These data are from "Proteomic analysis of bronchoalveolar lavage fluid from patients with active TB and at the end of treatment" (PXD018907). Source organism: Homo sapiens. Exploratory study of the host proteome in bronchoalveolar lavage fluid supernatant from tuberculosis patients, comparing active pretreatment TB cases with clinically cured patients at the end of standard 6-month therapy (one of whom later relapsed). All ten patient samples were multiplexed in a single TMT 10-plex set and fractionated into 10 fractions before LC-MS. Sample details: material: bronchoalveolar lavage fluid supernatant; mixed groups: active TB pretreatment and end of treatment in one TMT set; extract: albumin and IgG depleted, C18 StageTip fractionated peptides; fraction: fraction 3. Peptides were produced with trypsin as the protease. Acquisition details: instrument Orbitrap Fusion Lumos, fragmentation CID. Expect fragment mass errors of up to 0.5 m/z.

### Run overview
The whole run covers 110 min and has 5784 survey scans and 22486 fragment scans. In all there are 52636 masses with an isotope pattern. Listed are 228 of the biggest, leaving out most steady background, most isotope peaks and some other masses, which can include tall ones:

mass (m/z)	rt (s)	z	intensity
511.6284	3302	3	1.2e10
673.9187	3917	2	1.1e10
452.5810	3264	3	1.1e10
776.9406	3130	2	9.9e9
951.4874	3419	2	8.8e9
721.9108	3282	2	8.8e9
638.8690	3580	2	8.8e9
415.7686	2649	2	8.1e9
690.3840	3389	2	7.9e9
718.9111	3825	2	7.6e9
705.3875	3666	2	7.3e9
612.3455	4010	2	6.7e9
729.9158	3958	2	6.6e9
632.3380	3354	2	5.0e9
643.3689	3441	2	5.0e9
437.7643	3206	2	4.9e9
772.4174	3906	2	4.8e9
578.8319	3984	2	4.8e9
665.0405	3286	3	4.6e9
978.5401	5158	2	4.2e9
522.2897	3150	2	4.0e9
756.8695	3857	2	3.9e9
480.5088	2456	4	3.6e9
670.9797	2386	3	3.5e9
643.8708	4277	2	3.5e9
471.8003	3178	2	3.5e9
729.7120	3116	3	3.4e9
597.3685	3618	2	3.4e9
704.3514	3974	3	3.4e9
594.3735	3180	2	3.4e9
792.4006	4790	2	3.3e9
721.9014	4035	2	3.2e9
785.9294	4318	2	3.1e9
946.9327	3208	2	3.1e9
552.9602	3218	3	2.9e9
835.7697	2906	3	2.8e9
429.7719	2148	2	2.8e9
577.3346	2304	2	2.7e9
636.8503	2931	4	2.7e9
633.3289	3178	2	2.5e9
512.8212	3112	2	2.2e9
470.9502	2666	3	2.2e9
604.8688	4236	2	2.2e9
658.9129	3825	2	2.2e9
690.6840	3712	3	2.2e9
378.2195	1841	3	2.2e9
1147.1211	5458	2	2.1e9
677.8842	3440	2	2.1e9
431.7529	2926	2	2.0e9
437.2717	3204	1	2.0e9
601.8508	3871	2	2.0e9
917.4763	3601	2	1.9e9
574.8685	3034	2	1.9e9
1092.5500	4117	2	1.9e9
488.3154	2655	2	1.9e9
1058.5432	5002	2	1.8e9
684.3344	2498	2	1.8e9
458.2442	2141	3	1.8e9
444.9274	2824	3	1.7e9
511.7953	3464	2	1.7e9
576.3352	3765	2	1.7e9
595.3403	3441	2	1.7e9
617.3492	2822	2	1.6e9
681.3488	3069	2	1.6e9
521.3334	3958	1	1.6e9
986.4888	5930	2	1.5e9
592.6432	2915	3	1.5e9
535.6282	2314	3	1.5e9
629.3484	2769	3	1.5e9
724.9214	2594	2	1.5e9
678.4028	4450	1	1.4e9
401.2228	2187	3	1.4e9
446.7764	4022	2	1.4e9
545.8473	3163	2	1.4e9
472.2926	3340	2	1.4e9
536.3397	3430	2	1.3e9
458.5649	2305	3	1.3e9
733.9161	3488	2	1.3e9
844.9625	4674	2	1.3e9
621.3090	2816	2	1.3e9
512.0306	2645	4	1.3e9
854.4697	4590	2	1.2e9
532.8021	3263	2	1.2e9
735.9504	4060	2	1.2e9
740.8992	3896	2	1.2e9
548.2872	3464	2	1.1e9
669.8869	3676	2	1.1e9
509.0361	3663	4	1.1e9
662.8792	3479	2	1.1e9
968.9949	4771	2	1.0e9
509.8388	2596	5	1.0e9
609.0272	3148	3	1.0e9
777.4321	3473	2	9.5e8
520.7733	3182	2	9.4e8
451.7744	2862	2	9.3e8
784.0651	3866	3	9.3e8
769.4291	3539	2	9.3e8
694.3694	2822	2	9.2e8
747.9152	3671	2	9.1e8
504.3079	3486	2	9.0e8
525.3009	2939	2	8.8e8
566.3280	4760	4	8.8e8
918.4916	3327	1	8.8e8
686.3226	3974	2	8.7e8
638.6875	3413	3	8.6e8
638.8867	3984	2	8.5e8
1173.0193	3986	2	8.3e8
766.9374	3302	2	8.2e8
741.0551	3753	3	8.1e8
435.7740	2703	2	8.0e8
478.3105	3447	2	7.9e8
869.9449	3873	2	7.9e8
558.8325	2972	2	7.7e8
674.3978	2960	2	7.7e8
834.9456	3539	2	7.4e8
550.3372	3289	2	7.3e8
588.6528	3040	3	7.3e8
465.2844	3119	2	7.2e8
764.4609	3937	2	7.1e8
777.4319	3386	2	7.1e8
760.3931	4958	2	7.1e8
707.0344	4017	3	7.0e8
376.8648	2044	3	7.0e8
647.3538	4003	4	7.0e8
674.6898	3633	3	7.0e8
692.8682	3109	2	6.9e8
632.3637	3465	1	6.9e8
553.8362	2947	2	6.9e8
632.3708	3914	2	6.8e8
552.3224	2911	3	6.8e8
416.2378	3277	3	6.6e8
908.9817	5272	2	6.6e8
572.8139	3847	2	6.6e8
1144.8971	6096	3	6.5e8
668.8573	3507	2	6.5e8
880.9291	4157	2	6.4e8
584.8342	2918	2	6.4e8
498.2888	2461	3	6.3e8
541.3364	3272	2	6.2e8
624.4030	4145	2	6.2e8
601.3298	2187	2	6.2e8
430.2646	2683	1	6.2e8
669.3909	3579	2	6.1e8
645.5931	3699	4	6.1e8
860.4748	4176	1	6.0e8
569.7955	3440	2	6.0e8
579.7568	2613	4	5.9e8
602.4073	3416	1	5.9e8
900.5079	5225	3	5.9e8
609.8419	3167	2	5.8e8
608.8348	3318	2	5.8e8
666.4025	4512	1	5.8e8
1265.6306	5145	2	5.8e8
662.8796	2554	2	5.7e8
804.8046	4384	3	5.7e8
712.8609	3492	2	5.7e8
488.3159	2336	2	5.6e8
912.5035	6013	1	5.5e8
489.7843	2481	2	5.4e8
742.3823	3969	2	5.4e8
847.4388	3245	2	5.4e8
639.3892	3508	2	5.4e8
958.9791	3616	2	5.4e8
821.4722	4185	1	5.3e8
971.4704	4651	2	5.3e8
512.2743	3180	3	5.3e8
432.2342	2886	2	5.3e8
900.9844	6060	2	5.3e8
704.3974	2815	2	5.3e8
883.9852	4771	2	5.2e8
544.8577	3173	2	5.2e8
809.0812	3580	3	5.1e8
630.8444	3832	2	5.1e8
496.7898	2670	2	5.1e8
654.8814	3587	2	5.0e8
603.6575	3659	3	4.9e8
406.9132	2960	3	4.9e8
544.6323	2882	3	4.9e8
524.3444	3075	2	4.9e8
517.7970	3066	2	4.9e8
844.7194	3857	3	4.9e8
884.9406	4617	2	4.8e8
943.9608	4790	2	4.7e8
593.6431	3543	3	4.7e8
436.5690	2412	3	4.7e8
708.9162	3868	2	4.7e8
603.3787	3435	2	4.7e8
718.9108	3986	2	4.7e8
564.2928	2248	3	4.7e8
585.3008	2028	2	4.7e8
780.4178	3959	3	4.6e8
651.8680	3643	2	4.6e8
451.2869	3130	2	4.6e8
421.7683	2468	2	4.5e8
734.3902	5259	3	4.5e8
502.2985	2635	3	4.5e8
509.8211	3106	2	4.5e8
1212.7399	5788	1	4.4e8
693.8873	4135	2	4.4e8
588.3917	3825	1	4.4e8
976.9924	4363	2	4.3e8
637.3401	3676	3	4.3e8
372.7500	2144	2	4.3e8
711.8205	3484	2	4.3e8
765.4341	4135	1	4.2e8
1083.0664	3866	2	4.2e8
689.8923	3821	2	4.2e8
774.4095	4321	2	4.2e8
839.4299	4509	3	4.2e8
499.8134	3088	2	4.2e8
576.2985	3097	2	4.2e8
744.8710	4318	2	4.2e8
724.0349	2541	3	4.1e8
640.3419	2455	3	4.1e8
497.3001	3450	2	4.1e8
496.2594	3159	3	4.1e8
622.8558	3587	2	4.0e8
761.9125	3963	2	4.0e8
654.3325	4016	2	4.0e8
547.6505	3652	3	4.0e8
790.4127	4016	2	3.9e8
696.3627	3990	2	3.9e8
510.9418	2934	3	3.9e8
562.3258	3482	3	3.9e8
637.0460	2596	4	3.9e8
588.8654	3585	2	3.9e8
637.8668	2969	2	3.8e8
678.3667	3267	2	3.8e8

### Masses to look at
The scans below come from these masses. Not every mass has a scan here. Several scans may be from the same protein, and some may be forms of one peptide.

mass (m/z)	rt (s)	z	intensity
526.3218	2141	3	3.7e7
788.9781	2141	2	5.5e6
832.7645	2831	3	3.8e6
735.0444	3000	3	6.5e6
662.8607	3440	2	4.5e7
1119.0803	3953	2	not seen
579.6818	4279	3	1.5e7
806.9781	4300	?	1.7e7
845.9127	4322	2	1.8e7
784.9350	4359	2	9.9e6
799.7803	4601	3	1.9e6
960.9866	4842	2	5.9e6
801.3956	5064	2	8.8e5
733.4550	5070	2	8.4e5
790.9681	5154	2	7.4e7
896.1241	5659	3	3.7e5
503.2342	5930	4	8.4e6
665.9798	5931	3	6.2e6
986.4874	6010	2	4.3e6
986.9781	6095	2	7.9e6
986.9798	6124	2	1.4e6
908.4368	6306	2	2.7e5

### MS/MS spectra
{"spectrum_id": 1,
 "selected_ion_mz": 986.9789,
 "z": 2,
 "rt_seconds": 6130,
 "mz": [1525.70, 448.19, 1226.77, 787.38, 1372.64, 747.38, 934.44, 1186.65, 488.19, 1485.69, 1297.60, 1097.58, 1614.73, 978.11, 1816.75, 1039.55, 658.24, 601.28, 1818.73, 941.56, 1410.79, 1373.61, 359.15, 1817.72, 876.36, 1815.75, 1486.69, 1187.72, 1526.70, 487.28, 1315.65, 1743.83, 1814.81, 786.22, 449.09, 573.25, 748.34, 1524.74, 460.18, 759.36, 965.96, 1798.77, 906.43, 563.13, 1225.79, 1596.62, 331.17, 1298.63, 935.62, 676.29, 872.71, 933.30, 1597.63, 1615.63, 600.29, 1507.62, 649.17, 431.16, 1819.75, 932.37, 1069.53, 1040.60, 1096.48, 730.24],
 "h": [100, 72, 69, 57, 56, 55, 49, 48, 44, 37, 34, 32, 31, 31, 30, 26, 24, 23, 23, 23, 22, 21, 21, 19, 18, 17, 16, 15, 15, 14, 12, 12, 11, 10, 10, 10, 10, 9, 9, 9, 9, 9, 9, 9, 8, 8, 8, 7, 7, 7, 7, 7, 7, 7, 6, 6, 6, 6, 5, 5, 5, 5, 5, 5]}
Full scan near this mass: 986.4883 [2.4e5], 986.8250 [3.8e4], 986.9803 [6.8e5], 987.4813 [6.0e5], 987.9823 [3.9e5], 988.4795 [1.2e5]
Shortlist:
1. (tmt)-EQ(deam)LGEFYEALDC(cam)LR: probable
From: Alpha-1-acid glycoprotein 1 (ORM1, P02763)
What each peak is:
y3: 448.19
y4: 563.13
y5: 676.29
y6: 747.38
y7: 876.36
y8: 1039.55
y9: 1186.65
y10: 1315.65
y11: 1372.64
y12: 1485.69
y13: 1614.73
b1: 359.15
b2: 488.19
b3: 601.28
b5: 787.38
b6: 934.44
b7: 1097.58
b9: 1297.60
b10: 1410.79
b11: 1525.70
b13: 1798.77
y3-NH3: 431.16
y6-NH3: 730.24
y13-H2O: 1596.62
b11-H2O: 1507.62
a1: 331.17
a2: 460.18
a3: 573.25
a5: 759.36
a6: 906.43
a7: 1069.53
parent-H2O++: 978.11
y3 13C: 449.09
y6 13C: 748.34
b6 13C: 935.62
y8 13C: 1040.60
y9 13C: 1187.72
y11 13C: 1373.61
y12 13C: 1486.69
b11 13C: 1526.70
y13 13C: 1615.63

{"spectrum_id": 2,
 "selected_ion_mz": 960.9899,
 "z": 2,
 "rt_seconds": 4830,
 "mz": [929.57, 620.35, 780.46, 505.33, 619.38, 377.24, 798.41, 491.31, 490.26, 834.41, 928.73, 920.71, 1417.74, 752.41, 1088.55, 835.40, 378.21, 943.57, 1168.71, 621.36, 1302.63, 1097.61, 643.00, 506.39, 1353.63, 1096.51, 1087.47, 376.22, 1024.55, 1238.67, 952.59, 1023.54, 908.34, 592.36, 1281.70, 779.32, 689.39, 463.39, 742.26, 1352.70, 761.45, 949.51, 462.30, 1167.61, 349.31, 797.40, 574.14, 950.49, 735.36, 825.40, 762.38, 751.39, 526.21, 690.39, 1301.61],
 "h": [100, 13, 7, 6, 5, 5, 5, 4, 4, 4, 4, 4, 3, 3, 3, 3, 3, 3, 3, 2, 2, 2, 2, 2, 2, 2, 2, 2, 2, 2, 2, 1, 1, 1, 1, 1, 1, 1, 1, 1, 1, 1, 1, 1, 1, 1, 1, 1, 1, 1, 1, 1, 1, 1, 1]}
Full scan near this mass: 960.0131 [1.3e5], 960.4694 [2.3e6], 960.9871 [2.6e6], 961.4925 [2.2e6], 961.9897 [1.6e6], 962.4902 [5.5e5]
Shortlist:
1. (tmt)-TYM(ox)LAFDVN(deam)DEK(tmt): probable
From: Alpha-1-acid glycoprotein 1 (ORM1, P02763)
What each peak is:
y2: 505.33
y3: 620.35
y5: 834.41
b8-H2O: 1168.71
y2 13C: 506.39
y3 13C: 621.36

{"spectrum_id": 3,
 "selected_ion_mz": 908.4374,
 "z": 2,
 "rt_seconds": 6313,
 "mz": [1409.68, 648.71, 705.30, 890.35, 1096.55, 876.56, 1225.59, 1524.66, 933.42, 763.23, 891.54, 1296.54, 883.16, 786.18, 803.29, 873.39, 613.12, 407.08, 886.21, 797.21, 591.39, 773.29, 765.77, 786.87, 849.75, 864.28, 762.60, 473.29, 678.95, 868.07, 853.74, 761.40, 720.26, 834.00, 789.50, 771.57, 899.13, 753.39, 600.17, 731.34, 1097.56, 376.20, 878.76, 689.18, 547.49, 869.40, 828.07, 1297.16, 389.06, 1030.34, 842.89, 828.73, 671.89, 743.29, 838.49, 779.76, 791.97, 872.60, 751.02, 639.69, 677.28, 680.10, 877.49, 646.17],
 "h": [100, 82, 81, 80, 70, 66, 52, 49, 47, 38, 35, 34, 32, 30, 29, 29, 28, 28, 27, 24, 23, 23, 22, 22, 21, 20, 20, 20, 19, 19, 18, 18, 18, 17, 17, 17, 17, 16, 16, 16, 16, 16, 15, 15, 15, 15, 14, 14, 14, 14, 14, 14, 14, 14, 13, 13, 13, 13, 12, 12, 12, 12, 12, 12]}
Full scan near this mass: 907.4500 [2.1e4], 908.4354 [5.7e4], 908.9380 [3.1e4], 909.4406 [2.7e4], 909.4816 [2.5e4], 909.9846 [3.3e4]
Shortlist:
1. (tmt)-EQLGEFYEALDC(cam)L: confident
From: Alpha-1-acid glycoprotein 1 (ORM1, P02763) (or a close relative)
What each peak is:
y3: 407.08
y5: 591.39
y6: 720.26
y7: 883.16
y8: 1030.34
b3: 600.17
b5: 786.18
b6: 933.42
b7: 1096.55
b8: 1225.59
b9: 1296.54
b10: 1409.68
b11: 1524.66
y3-H2O: 389.06
b7 13C: 1097.56

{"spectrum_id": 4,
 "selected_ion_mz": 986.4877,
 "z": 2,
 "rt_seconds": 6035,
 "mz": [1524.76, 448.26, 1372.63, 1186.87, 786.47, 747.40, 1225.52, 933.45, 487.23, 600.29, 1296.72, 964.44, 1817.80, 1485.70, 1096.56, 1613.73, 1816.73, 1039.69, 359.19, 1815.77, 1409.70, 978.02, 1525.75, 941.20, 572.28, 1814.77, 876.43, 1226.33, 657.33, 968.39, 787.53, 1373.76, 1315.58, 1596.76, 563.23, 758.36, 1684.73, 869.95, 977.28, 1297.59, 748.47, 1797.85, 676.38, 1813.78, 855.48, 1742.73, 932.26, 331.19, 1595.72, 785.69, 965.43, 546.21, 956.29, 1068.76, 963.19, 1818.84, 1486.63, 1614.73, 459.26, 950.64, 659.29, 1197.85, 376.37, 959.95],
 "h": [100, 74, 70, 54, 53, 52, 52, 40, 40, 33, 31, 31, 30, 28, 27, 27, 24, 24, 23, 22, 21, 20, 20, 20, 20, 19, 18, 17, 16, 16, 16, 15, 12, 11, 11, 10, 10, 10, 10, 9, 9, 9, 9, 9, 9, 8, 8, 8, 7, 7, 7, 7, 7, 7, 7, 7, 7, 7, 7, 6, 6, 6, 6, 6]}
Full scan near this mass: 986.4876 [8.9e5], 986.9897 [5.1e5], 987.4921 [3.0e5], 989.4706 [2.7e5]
Compared with scan 1, this peptide measures about 0.98 Da lighter. Shared peaks include scan 1's y4, y5, y6, y7, y8, y10, y11 and y12.
Shortlist:
1. (tmt)-EQLGEFYEALDC(cam)LR: confident
From: Alpha-1-acid glycoprotein 1 (ORM1, P02763)
What each peak is:
y3: 448.26
y4: 563.23
y5: 676.38
y6: 747.40
y7: 876.43
y8: 1039.69
y10: 1315.58
y11: 1372.63
y12: 1485.70
y13: 1613.73
b1: 359.19
b2: 487.23
b3: 600.29
b4: 657.33
b5: 786.47
b6: 933.45
b7: 1096.56
b8: 1225.52
b9: 1296.72
b10: 1409.70
b11: 1524.76
b12: 1684.73
b13: 1797.85
y4-NH3: 546.21
y5-NH3: 659.29
y13-H2O: 1595.72
y13-NH3: 1596.76
a1: 331.19
a2: 459.26
a3: 572.28
a5: 758.36
parent-H2O++: 977.28
y6 13C: 748.47
b5 13C: 787.53
b8 13C: 1226.33
y11 13C: 1373.76
y12 13C: 1486.63
b11 13C: 1525.75
y13 13C: 1614.73

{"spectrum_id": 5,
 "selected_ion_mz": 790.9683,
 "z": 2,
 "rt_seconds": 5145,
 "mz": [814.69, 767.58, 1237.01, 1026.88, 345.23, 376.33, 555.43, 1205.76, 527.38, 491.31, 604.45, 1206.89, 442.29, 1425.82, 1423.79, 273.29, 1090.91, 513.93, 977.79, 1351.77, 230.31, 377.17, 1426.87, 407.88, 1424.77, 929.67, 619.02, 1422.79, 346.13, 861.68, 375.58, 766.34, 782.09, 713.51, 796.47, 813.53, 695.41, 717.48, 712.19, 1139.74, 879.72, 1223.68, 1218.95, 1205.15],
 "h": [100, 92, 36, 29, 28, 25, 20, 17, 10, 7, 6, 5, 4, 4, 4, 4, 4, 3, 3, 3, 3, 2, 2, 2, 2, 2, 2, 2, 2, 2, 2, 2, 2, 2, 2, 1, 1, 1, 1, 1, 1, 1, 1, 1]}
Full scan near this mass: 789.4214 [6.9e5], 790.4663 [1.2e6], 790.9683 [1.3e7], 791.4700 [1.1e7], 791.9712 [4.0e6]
Shortlist:
1. (tmt)-DPLPDPLLDK(tmt): confident
From: Pulmonary surfactant-associated protein B (SFTPB, P07988)
What each peak is:
y1: 376.33
y2: 491.31
y3: 604.45
y5: 814.69
y5++: 407.88
y7: 1026.88
y7++: 513.93
y9: 1237.01
b1: 345.23
b2: 442.29
b3: 555.43
b5: 767.58
b7: 977.79
b8: 1090.91
b9: 1205.76
a3: 527.38
y1 13C: 377.17
b9 13C: 1206.89

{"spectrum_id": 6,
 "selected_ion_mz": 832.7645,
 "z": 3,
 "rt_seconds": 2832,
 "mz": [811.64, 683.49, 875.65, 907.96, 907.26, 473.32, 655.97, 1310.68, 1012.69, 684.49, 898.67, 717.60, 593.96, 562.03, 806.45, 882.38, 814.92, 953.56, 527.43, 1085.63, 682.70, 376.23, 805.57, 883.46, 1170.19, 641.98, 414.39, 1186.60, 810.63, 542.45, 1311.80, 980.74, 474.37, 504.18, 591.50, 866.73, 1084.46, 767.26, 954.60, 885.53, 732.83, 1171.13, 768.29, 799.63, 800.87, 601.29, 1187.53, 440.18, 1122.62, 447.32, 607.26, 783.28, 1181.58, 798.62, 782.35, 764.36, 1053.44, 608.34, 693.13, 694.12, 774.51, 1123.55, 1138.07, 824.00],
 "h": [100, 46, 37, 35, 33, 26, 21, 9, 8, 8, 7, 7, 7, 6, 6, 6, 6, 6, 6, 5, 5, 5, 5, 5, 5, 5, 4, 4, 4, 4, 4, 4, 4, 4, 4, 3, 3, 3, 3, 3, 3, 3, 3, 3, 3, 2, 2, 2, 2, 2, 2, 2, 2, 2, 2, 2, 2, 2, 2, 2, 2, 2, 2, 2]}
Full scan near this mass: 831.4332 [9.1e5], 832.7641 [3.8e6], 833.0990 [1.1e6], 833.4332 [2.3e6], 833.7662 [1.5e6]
Shortlist:
1. (tmt)-SRQPEPEQEPGM(ox)SDPLPK(tmt): probable
From: Pulmonary surfactant-associated protein B (SFTPB, P07988)
What each peak is:
y1: 376.23
y4: 683.49
y6: 885.53
y9: 1186.60
y9++: 593.96
b3: 601.29
b5++: 414.39
b7++: 527.43
b8: 1181.58
b9: 1310.68
b9++: 655.97
b11++: 732.83
b12++: 806.45
b14++: 907.26
y2 or b2: 473.32
y16++ or b16++: 1012.69
y4 13C: 684.49
y9 13C: 1187.53
b9 13C: 1311.80

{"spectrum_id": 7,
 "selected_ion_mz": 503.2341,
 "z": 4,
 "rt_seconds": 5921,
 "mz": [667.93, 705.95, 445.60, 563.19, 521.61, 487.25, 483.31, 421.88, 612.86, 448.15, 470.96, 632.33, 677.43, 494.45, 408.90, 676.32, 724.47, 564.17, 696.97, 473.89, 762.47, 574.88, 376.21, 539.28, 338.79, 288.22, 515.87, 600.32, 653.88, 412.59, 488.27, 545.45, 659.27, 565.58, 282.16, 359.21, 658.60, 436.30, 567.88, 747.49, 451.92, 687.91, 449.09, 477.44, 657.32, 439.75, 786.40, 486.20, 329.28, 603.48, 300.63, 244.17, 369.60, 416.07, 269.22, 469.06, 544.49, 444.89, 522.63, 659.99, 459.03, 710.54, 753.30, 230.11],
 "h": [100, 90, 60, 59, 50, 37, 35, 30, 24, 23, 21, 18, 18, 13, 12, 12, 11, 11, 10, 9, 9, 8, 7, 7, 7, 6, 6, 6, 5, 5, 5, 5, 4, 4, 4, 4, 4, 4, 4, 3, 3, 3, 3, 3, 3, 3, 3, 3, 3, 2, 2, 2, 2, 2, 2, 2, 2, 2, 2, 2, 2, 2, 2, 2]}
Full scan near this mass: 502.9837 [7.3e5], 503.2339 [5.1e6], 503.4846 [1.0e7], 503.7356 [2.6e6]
Against scan 4, the neutral mass is about 37.95 Da heavier. Recurring here: that scan's b1, b2, b3, b4, b5, y3, y4 and y5.
Shortlist:
1. (tmt)-EQLGEFYEALDC(cam)LR with a calcium ion in place of two protons (+37.947 Da) (unlocalised): probable
From: Alpha-1-acid glycoprotein 1 (ORM1, P02763)
What each peak is:
y2: 288.22
y3: 448.15
y4: 563.19
y5: 676.32
y8++: 539.28
y9++: 612.86
y10++: 677.43
y11++: 705.95
y12++: 762.47
b1: 359.21
b2: 487.25
b3: 600.32
b4: 657.32
b5: 786.40
b8++: 632.33
b9++: 667.93
b10++: 724.47
y11-H2O++: 696.97
y3 13C: 449.09
b2 13C: 488.27
y4 13C: 564.17

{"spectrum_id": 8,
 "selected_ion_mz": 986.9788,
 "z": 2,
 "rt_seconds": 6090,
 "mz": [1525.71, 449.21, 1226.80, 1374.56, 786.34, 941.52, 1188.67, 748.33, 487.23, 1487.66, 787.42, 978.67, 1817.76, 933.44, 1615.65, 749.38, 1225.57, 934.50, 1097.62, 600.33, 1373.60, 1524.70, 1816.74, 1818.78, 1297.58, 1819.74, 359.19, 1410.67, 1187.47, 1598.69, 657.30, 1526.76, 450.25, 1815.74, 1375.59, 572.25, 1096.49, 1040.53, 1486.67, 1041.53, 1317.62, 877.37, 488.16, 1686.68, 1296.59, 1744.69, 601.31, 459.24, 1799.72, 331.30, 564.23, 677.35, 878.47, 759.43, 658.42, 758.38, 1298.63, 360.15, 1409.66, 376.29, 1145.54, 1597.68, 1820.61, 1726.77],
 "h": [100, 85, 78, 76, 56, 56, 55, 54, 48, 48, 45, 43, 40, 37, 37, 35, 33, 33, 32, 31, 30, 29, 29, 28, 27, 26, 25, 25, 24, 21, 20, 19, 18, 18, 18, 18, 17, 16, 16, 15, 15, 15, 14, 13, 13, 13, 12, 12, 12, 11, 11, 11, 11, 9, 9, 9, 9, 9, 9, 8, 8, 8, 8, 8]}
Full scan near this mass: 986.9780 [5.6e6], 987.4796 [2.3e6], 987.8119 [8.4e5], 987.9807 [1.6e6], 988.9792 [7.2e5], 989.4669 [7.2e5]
Shortlist: no reliable match

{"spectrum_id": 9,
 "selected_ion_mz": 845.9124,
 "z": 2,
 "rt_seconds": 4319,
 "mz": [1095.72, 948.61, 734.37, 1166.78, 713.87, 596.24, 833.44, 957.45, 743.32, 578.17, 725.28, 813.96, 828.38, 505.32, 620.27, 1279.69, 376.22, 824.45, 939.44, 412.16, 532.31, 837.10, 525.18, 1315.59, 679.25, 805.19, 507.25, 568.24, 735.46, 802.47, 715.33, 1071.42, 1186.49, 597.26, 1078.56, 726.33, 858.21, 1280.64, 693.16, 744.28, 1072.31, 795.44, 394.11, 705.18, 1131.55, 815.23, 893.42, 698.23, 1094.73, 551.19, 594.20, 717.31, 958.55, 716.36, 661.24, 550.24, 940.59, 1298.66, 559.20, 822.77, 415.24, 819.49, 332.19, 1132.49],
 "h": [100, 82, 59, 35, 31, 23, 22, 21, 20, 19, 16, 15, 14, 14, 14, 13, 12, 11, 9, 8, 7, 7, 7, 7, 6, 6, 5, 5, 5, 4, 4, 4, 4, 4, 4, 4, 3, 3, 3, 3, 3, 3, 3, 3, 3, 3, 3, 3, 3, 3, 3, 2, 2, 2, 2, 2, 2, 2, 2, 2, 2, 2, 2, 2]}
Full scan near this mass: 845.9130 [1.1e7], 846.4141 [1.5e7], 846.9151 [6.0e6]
Shortlist:
1. TYM(ox)LAFDVNDEK(tmt): confident
From: Alpha-1-acid glycoprotein 1 (ORM1, P02763)
What each peak is:
y1: 376.22
y2: 505.32
y3: 620.27
y4: 734.37
y5: 833.44
y6: 948.61
y7: 1095.72
y8: 1166.78
y9: 1279.69
y10++: 713.87
y11++: 795.44
b3: 412.16
b4: 525.18
b5: 596.24
b6: 743.32
b8: 957.45
b9: 1071.42
b10: 1186.49
b11: 1315.59
y4-NH3: 717.31
y7-NH3: 1078.56
b3-H2O: 394.11
b4-H2O: 507.25
b5-H2O: 578.17
b6-H2O: 725.28
b8-H2O: 939.44
a5: 568.24
a6: 715.33
parent-H2O++: 837.10
b5 13C: 597.26
b6-H2O 13C: 726.33
y4 13C: 735.46
b6 13C: 744.28
b8-H2O 13C: 940.59
b8 13C: 958.55
b9 13C: 1072.31
y9 13C: 1280.64

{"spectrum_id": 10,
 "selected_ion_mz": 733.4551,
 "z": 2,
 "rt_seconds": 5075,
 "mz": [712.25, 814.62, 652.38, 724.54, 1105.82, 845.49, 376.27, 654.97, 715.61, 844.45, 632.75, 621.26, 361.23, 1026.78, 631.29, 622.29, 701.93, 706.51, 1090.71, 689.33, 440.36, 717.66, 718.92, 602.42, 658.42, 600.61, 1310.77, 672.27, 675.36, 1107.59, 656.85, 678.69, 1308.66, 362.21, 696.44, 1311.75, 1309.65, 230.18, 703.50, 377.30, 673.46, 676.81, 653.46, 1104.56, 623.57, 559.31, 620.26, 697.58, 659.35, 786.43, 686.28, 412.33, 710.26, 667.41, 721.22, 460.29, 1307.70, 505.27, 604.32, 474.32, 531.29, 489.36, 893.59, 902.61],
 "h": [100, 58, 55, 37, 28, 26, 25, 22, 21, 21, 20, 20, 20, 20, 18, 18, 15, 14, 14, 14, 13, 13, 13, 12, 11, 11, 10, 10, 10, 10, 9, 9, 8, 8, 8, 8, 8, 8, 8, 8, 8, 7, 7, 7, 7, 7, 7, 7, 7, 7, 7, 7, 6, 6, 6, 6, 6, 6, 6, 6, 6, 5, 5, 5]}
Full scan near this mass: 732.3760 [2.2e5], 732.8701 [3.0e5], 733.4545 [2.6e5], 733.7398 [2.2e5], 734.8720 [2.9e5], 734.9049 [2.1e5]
Against scan 5, the neutral mass is about 115.03 Da lighter. The peaks in common include scan 5's y1, y3, y5 and y7. Shifted by that mass: scan 5's b3 to 440.36 (b2 here), b5 to 652.38 (b4 here), b9 to 1090.71 (b8 here).
Shortlist:
1. (tmt)-PLPDPLLDK(tmt): confident
From: Pulmonary surfactant-associated protein B (SFTPB, P07988)
What each peak is:
y1: 376.27
y3: 604.32
y4: 717.66
y5: 814.62
y7: 1026.78
b2: 440.36
b4: 652.38
b8: 1090.71
y2-NH3: 474.32
b6-H2O: 844.45
a2: 412.33
parent-H2O++: 724.54
y1 13C: 377.30
b4 13C: 653.46

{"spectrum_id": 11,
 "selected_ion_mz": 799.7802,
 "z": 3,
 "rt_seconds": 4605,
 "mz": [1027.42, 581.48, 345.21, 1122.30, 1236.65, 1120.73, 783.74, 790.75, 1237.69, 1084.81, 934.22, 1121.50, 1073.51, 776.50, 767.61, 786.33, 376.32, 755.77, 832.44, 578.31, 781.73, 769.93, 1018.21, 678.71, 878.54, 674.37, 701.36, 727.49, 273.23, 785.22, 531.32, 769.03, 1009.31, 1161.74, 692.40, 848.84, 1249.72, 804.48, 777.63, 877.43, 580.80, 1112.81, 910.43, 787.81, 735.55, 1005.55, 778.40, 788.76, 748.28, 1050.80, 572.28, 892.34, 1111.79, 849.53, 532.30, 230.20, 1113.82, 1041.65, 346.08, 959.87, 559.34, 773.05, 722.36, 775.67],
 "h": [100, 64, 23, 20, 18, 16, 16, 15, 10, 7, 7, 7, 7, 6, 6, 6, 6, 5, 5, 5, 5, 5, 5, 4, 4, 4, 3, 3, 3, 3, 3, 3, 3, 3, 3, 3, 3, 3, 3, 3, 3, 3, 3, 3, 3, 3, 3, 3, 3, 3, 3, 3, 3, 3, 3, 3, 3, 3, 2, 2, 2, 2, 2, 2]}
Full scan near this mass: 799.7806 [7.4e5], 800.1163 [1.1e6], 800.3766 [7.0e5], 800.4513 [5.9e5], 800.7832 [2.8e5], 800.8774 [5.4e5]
Shortlist:
1. (tmt)-N(deam)WGLSVYADK(tmt)PETTK(tmt): confident
From: Alpha-1-acid glycoprotein 1 (ORM1, P02763)
What each peak is:
y1: 376.32
y3: 578.31
y5: 804.48
y6: 1161.74
y6++: 581.48
y8++: 674.37
y13++: 934.22
y14++: 1027.42
b1: 345.21
b2: 531.32
b4: 701.36
b9: 1236.65
b9 13C: 1237.69

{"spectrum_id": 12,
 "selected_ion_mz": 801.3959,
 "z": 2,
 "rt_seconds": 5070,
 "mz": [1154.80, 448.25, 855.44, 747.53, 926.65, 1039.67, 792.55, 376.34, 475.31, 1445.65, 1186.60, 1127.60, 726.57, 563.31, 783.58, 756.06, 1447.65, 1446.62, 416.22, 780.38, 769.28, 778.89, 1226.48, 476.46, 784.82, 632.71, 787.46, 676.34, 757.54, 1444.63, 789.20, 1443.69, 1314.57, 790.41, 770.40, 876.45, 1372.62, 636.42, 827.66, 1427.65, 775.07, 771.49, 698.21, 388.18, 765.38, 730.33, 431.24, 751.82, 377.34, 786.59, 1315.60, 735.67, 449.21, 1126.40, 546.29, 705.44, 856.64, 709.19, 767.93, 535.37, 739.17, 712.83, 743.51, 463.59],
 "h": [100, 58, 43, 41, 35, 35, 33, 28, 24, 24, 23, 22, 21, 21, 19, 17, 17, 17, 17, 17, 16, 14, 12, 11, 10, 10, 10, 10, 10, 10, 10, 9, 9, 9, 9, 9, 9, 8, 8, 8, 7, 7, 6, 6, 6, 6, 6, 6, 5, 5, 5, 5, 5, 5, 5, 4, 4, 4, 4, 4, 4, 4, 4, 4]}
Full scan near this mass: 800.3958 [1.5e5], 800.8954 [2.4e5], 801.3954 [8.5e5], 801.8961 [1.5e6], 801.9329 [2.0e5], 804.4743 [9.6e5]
Relative to scan 4, the neutral mass is about 370.18 Da lighter. Shared peaks include that scan's y3, y5, y6, y7 and y8. Shifted by that mass: scan 4's b5 to 416.22 (b2 here), b7 to 726.57 (b4 here), b8 to 855.44 (b5 here), b9 to 926.65 (b6 here), b11 to 1154.80 (b8 here).
Shortlist:
1. (tmt)-GEFYEALDC(cam)LR: confident
From: Alpha-1-acid glycoprotein 1 (ORM1, P02763)
What each peak is:
y3: 448.25
y5: 676.34
y6: 747.53
y7: 876.45
y8: 1039.67
y9: 1186.60
b2: 416.22
b4: 726.57
b5: 855.44
b6: 926.65
b8: 1154.80
b9: 1314.57
b10: 1427.65
y3-NH3: 431.24
y6-NH3: 730.33
a2: 388.18
a3: 535.37
y4 or b3: 563.31
parent-H2O++: 792.55
y3 13C: 449.21
b5 13C: 856.64

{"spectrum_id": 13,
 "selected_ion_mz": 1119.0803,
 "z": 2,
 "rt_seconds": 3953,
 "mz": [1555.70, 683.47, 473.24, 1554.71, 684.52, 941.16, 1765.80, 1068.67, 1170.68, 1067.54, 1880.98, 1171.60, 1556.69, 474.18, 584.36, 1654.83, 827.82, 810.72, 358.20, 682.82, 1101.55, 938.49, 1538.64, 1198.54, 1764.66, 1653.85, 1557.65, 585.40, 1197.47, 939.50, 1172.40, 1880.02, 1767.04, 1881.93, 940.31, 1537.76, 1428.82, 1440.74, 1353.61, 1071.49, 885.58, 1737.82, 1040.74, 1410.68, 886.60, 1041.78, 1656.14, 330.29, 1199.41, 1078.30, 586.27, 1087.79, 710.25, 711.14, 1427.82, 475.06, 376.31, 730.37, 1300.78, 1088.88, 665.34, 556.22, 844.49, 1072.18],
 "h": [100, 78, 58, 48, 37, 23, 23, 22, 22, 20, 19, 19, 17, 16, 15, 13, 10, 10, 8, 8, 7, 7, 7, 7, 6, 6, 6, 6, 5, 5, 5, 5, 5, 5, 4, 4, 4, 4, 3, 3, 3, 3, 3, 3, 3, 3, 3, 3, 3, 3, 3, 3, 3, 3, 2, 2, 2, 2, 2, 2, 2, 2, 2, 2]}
Compared with scan 6, the neutral mass is about 259.13 Da lighter. Recurring here: that scan's y1, y4 and y6.
Shortlist:
1. (tmt)-QPEPEQEPGMSDPLPK(tmt): confident
From: Pulmonary surfactant-associated protein B (SFTPB, P07988)
What each peak is:
y1: 376.31
y2: 473.24
y4: 683.47
y6: 885.58
y9: 1170.68
y11: 1427.82
y13: 1653.85
y13++: 827.82
y15: 1880.02
b1: 358.20
b3: 584.36
b6: 938.49
b7: 1067.54
b12: 1554.71
y11-NH3: 1410.68
y14-NH3: 1765.80
b12-NH3: 1537.76
a1: 330.29
a3: 556.22
y2 13C: 474.18
b3 13C: 585.40
y4 13C: 684.52
b6 13C: 939.50
y9 13C: 1171.60

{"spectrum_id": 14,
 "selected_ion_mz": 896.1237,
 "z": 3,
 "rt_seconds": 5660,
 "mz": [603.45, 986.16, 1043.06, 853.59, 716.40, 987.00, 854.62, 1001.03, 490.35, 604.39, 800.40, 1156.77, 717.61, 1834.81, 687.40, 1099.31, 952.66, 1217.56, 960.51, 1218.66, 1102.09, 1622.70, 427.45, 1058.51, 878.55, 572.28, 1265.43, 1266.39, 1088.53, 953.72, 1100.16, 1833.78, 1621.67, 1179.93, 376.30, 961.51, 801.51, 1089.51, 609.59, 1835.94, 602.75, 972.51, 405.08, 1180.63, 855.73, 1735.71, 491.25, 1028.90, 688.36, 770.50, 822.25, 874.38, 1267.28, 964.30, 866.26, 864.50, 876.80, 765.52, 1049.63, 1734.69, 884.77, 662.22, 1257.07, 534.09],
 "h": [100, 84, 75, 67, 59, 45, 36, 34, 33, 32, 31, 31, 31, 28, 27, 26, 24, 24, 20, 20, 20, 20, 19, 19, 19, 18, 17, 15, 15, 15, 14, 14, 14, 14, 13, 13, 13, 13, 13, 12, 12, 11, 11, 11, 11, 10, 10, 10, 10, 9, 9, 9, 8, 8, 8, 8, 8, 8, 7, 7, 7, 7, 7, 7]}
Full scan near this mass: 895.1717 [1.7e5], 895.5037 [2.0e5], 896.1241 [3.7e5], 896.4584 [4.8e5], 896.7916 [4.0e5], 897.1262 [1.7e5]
Shortlist:
1. (tmt)-VGADDLC(cam)QEC(cam)EDIVHILNK(tmt): confident
From: Pulmonary surfactant-associated protein B (SFTPB, P07988)
What each peak is:
y1: 376.30
y2: 490.35
y3: 603.45
y4: 716.40
y5: 853.59
y5++: 427.45
y6: 952.66
y8: 1180.63
y15++: 1058.51
y18++: 1179.93
b4: 572.28
b5: 687.40
b7: 960.51
b8: 1088.53
b9: 1217.56
b9++: 609.59
b12: 1621.67
b13: 1734.69
b14: 1833.78
b15++: 986.16
b17++: 1099.31
b6 or y11++: 800.40
y2 13C: 491.25
y3 13C: 604.39
b5 13C: 688.36
y5 13C: 854.62
y6 13C: 953.72
b7 13C: 961.51
b8 13C: 1089.51
b9 13C: 1218.66

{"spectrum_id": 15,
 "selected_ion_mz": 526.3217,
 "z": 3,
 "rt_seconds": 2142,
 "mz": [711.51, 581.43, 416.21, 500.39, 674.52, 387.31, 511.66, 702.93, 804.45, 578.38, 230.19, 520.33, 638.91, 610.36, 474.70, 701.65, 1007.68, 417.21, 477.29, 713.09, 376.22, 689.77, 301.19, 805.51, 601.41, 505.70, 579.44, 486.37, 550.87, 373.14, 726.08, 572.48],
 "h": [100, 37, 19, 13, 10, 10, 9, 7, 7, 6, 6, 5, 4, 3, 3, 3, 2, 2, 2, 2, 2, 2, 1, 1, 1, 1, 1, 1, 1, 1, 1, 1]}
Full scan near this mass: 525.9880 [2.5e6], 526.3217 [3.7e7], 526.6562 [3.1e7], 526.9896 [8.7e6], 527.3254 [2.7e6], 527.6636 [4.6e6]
Against scan 11, the neutral mass is about 820.38 Da lighter. Recurring here: that scan's y3, y5 and y6++. Shifted by that mass: scan 11's b9 to 416.21 (b2 here).
Shortlist:
1. (tmt)-ADK(tmt)PETTK(tmt): confident
From: Alpha-1-acid glycoprotein 1 (ORM1, P02763) (or a close relative)
What each peak is:
y3: 578.38
y5: 804.45
y6++: 581.43
y7++: 638.91
b1: 301.19
b2: 416.21
b3++: 387.31
b5++: 500.39
parent-H2O+++: 520.33
b2 13C: 417.21
y3 13C: 579.44
y5 13C: 805.51

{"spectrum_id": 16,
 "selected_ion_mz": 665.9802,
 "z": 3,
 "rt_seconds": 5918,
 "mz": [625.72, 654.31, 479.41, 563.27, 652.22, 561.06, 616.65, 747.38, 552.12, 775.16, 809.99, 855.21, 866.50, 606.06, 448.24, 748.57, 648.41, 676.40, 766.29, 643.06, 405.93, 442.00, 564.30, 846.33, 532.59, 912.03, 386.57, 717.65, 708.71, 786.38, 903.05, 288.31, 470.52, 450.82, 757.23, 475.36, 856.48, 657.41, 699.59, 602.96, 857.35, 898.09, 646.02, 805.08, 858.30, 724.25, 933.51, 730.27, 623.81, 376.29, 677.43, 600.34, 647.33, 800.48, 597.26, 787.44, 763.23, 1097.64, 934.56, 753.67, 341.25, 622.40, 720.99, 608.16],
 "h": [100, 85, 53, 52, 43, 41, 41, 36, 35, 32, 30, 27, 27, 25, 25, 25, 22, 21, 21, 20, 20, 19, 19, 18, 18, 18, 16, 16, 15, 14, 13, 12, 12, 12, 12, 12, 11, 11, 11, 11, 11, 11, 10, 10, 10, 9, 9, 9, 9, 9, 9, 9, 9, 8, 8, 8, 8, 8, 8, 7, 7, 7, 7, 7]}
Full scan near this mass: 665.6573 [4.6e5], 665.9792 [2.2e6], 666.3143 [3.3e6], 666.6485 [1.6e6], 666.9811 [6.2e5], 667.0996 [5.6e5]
Against scan 4, the neutral mass is about 23.96 Da heavier. Recurring here: scan 4's b3, b4, b5, b6, y3, y4, y5 and y6.
Shortlist:
1. (tmt)-EQLGEFYEALDC(cam)LR with an aluminium ion in place of three protons (+23.958 Da); the site is not settled: probable
From: Alpha-1-acid glycoprotein 1 (ORM1, P02763)
What each peak is:
y2: 288.31
y3: 448.24
y4: 563.27
y5: 676.40
y6: 747.38
y7++: 450.82
y8++: 532.59
y9++: 606.06
b3: 600.34
b4: 657.41
b5: 786.38
b6: 933.51
b8++: 625.72
b10++: 717.65
b11++: 775.16
b12++: 855.21
b8-H2O++: 616.65
y4 13C: 564.30
y5 13C: 677.43
b5 13C: 787.44

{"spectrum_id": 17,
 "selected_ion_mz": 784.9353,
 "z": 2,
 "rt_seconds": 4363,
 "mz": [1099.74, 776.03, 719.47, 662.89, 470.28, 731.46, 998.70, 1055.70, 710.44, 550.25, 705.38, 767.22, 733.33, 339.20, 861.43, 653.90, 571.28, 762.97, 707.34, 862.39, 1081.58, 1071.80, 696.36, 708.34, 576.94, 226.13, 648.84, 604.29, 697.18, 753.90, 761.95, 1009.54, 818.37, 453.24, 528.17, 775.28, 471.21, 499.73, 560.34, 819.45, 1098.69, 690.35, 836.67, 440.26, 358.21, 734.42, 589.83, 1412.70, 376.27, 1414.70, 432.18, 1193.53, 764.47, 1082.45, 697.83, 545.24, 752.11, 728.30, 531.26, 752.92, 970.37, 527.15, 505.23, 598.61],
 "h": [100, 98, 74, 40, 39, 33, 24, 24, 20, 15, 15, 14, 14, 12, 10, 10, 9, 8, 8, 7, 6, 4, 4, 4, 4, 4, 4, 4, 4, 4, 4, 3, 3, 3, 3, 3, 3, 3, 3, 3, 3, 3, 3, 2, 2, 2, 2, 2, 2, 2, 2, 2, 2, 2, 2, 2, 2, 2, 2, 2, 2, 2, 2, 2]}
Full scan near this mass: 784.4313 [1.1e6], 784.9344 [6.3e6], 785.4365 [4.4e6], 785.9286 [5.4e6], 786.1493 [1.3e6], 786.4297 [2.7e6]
Shortlist:
1. (tmt)-QFVEQHTPQLL: confident
From: Pulmonary surfactant-associated protein B (SFTPB, P07988)
What each peak is:
y4: 470.28
y5: 571.28
b1: 358.21
b2: 505.23
b3: 604.29
b4: 733.33
b5: 861.43
b6++: 499.73
b7++: 550.25
b9++: 662.89
b10++: 719.47
y4-NH3: 453.24
y6-H2O: 690.35
y7-H2O: 818.37
b7-H2O: 1081.58
b9-H2O++: 653.90
b10-H2O++: 710.44
a4: 705.38
parent-H2O++: 776.03
y4 13C: 471.21
b4 13C: 734.42
b5 13C: 862.39

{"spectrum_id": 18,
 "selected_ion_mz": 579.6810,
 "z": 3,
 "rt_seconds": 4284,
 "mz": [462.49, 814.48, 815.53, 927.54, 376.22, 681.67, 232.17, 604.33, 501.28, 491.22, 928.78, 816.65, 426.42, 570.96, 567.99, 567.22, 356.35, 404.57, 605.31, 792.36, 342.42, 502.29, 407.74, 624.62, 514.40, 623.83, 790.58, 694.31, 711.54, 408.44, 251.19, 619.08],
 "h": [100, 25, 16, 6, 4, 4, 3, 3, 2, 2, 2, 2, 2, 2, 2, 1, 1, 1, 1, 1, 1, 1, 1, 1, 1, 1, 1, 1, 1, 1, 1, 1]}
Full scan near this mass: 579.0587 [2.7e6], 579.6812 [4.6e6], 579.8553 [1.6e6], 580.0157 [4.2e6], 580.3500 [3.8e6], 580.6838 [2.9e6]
Compared with scan 5, this peptide measures about 156.10 Da heavier. Shared peaks include scan 5's y1, y2, y3 and y5. Shifted by that mass: that scan's b1 to 501.28 (b2 here).
Shortlist:
1. (tmt)-RDPLPDPLLDK(tmt): confident
From: Pulmonary surfactant-associated protein B (SFTPB, P07988)
What each peak is:
y1: 376.22
y2: 491.22
y3: 604.33
y5: 814.48
b2: 501.28
b6++: 462.49
b10++: 681.67
y3 13C: 605.31
y5 13C: 815.53

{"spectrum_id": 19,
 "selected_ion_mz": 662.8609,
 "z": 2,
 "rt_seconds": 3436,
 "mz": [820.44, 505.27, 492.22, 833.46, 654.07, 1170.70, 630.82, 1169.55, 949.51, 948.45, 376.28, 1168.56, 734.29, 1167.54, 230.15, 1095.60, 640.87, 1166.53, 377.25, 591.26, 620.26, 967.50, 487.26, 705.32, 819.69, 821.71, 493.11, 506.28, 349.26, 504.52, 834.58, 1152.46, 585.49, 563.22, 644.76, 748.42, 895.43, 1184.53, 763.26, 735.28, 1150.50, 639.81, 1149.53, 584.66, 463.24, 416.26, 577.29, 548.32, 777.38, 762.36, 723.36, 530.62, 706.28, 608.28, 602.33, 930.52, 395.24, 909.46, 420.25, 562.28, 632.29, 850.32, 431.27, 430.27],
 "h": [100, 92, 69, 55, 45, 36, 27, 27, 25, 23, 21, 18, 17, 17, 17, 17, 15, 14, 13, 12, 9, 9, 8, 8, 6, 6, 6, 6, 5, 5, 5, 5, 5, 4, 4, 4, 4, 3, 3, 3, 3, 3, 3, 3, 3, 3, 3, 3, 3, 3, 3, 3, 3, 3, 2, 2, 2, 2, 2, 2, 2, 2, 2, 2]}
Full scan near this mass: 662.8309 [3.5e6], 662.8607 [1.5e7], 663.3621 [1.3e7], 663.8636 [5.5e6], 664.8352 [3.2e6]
Compared with scan 9, this peptide measures about 366.10 Da lighter. Shared peaks include scan 9's y1, y2, y3, y4, y5 and y6. Shifted by that mass: scan 9's b6 to 377.25 (b1 here), b8 to 591.26 (b3 here), b9 to 705.32 (b4 here), b10 to 820.44 (b5 here), b11 to 949.51 (b6 here).
Shortlist:
1. (tmt)-FDVNDEK(tmt): confident
From: Alpha-1-acid glycoprotein 1 (ORM1, P02763)
What each peak is:
y1: 376.28
y2: 505.27
y3: 620.26
y4: 734.29
y5: 833.46
y6: 948.45
b1: 377.25
b2: 492.22
b3: 591.26
b4: 705.32
b5: 820.44
b6: 949.51
y2-H2O: 487.26
y3-H2O: 602.33
y6-H2O: 930.52
a1: 349.26
a3: 563.22
parent-H2O++: 654.07
b2 13C: 493.11
y2 13C: 506.28
b4 13C: 706.28
y4 13C: 735.28
y5 13C: 834.58

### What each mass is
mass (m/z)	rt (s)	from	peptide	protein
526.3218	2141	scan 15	(tmt)-ADK(tmt)PETTK(tmt)	ORM1 (or a close relative)
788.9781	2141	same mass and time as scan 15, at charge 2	(tmt)-ADK(tmt)PETTK(tmt)	ORM1 (or a close relative)
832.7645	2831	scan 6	(tmt)-SRQPEPEQEPGM(ox)SDPLPK(tmt)	SFTPB
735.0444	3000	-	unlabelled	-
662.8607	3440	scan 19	(tmt)-FDVNDEK(tmt)	ORM1
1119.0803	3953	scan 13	(tmt)-QPEPEQEPGMSDPLPK(tmt)	SFTPB
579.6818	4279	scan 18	(tmt)-RDPLPDPLLDK(tmt)	SFTPB
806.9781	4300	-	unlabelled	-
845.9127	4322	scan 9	TYM(ox)LAFDVNDEK(tmt)	ORM1
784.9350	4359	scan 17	(tmt)-QFVEQHTPQLL	SFTPB
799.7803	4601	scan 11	(tmt)-N(deam)WGLSVYADK(tmt)PETTK(tmt)	ORM1
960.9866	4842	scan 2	(tmt)-TYM(ox)LAFDVN(deam)DEK(tmt)	ORM1
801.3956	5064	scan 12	(tmt)-GEFYEALDC(cam)LR	ORM1
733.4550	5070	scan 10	(tmt)-PLPDPLLDK(tmt)	SFTPB
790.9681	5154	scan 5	(tmt)-DPLPDPLLDK(tmt)	SFTPB
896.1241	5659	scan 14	(tmt)-VGADDLC(cam)QEC(cam)EDIVHILNK(tmt)	SFTPB
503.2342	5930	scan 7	(tmt)-EQLGEFYEALDC(cam)LR and a calcium ion in place of two protons (+37.947 Da), position not fixed by the fragments	ORM1
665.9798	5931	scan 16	(tmt)-EQLGEFYEALDC(cam)LR + an aluminium ion in place of three protons (+23.958 Da) (site open)	ORM1
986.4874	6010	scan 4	(tmt)-EQLGEFYEALDC(cam)LR	ORM1
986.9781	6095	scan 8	unlabelled	-
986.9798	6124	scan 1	(tmt)-EQ(deam)LGEFYEALDC(cam)LR	ORM1
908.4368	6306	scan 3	(tmt)-EQLGEFYEALDC(cam)L	ORM1 (or a close relative)

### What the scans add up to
- Scans 1, 2, 3, 4, 7, 9, 11, 12, 15, 16 and 19: 7 peptides of Alpha-1-acid glycoprotein 1 (ORM1, P02763). These scans cover residues 127-167 of its 201 residues. 2 of the peptides could also come from a close relative.
- Scans 5, 6, 10, 13, 14, 17 and 18: 7 peptides of Pulmonary surfactant-associated protein B (SFTPB, P07988). These scans cover residues 63-81, 145-162, 165-175 and 337-347 of its 381 residues.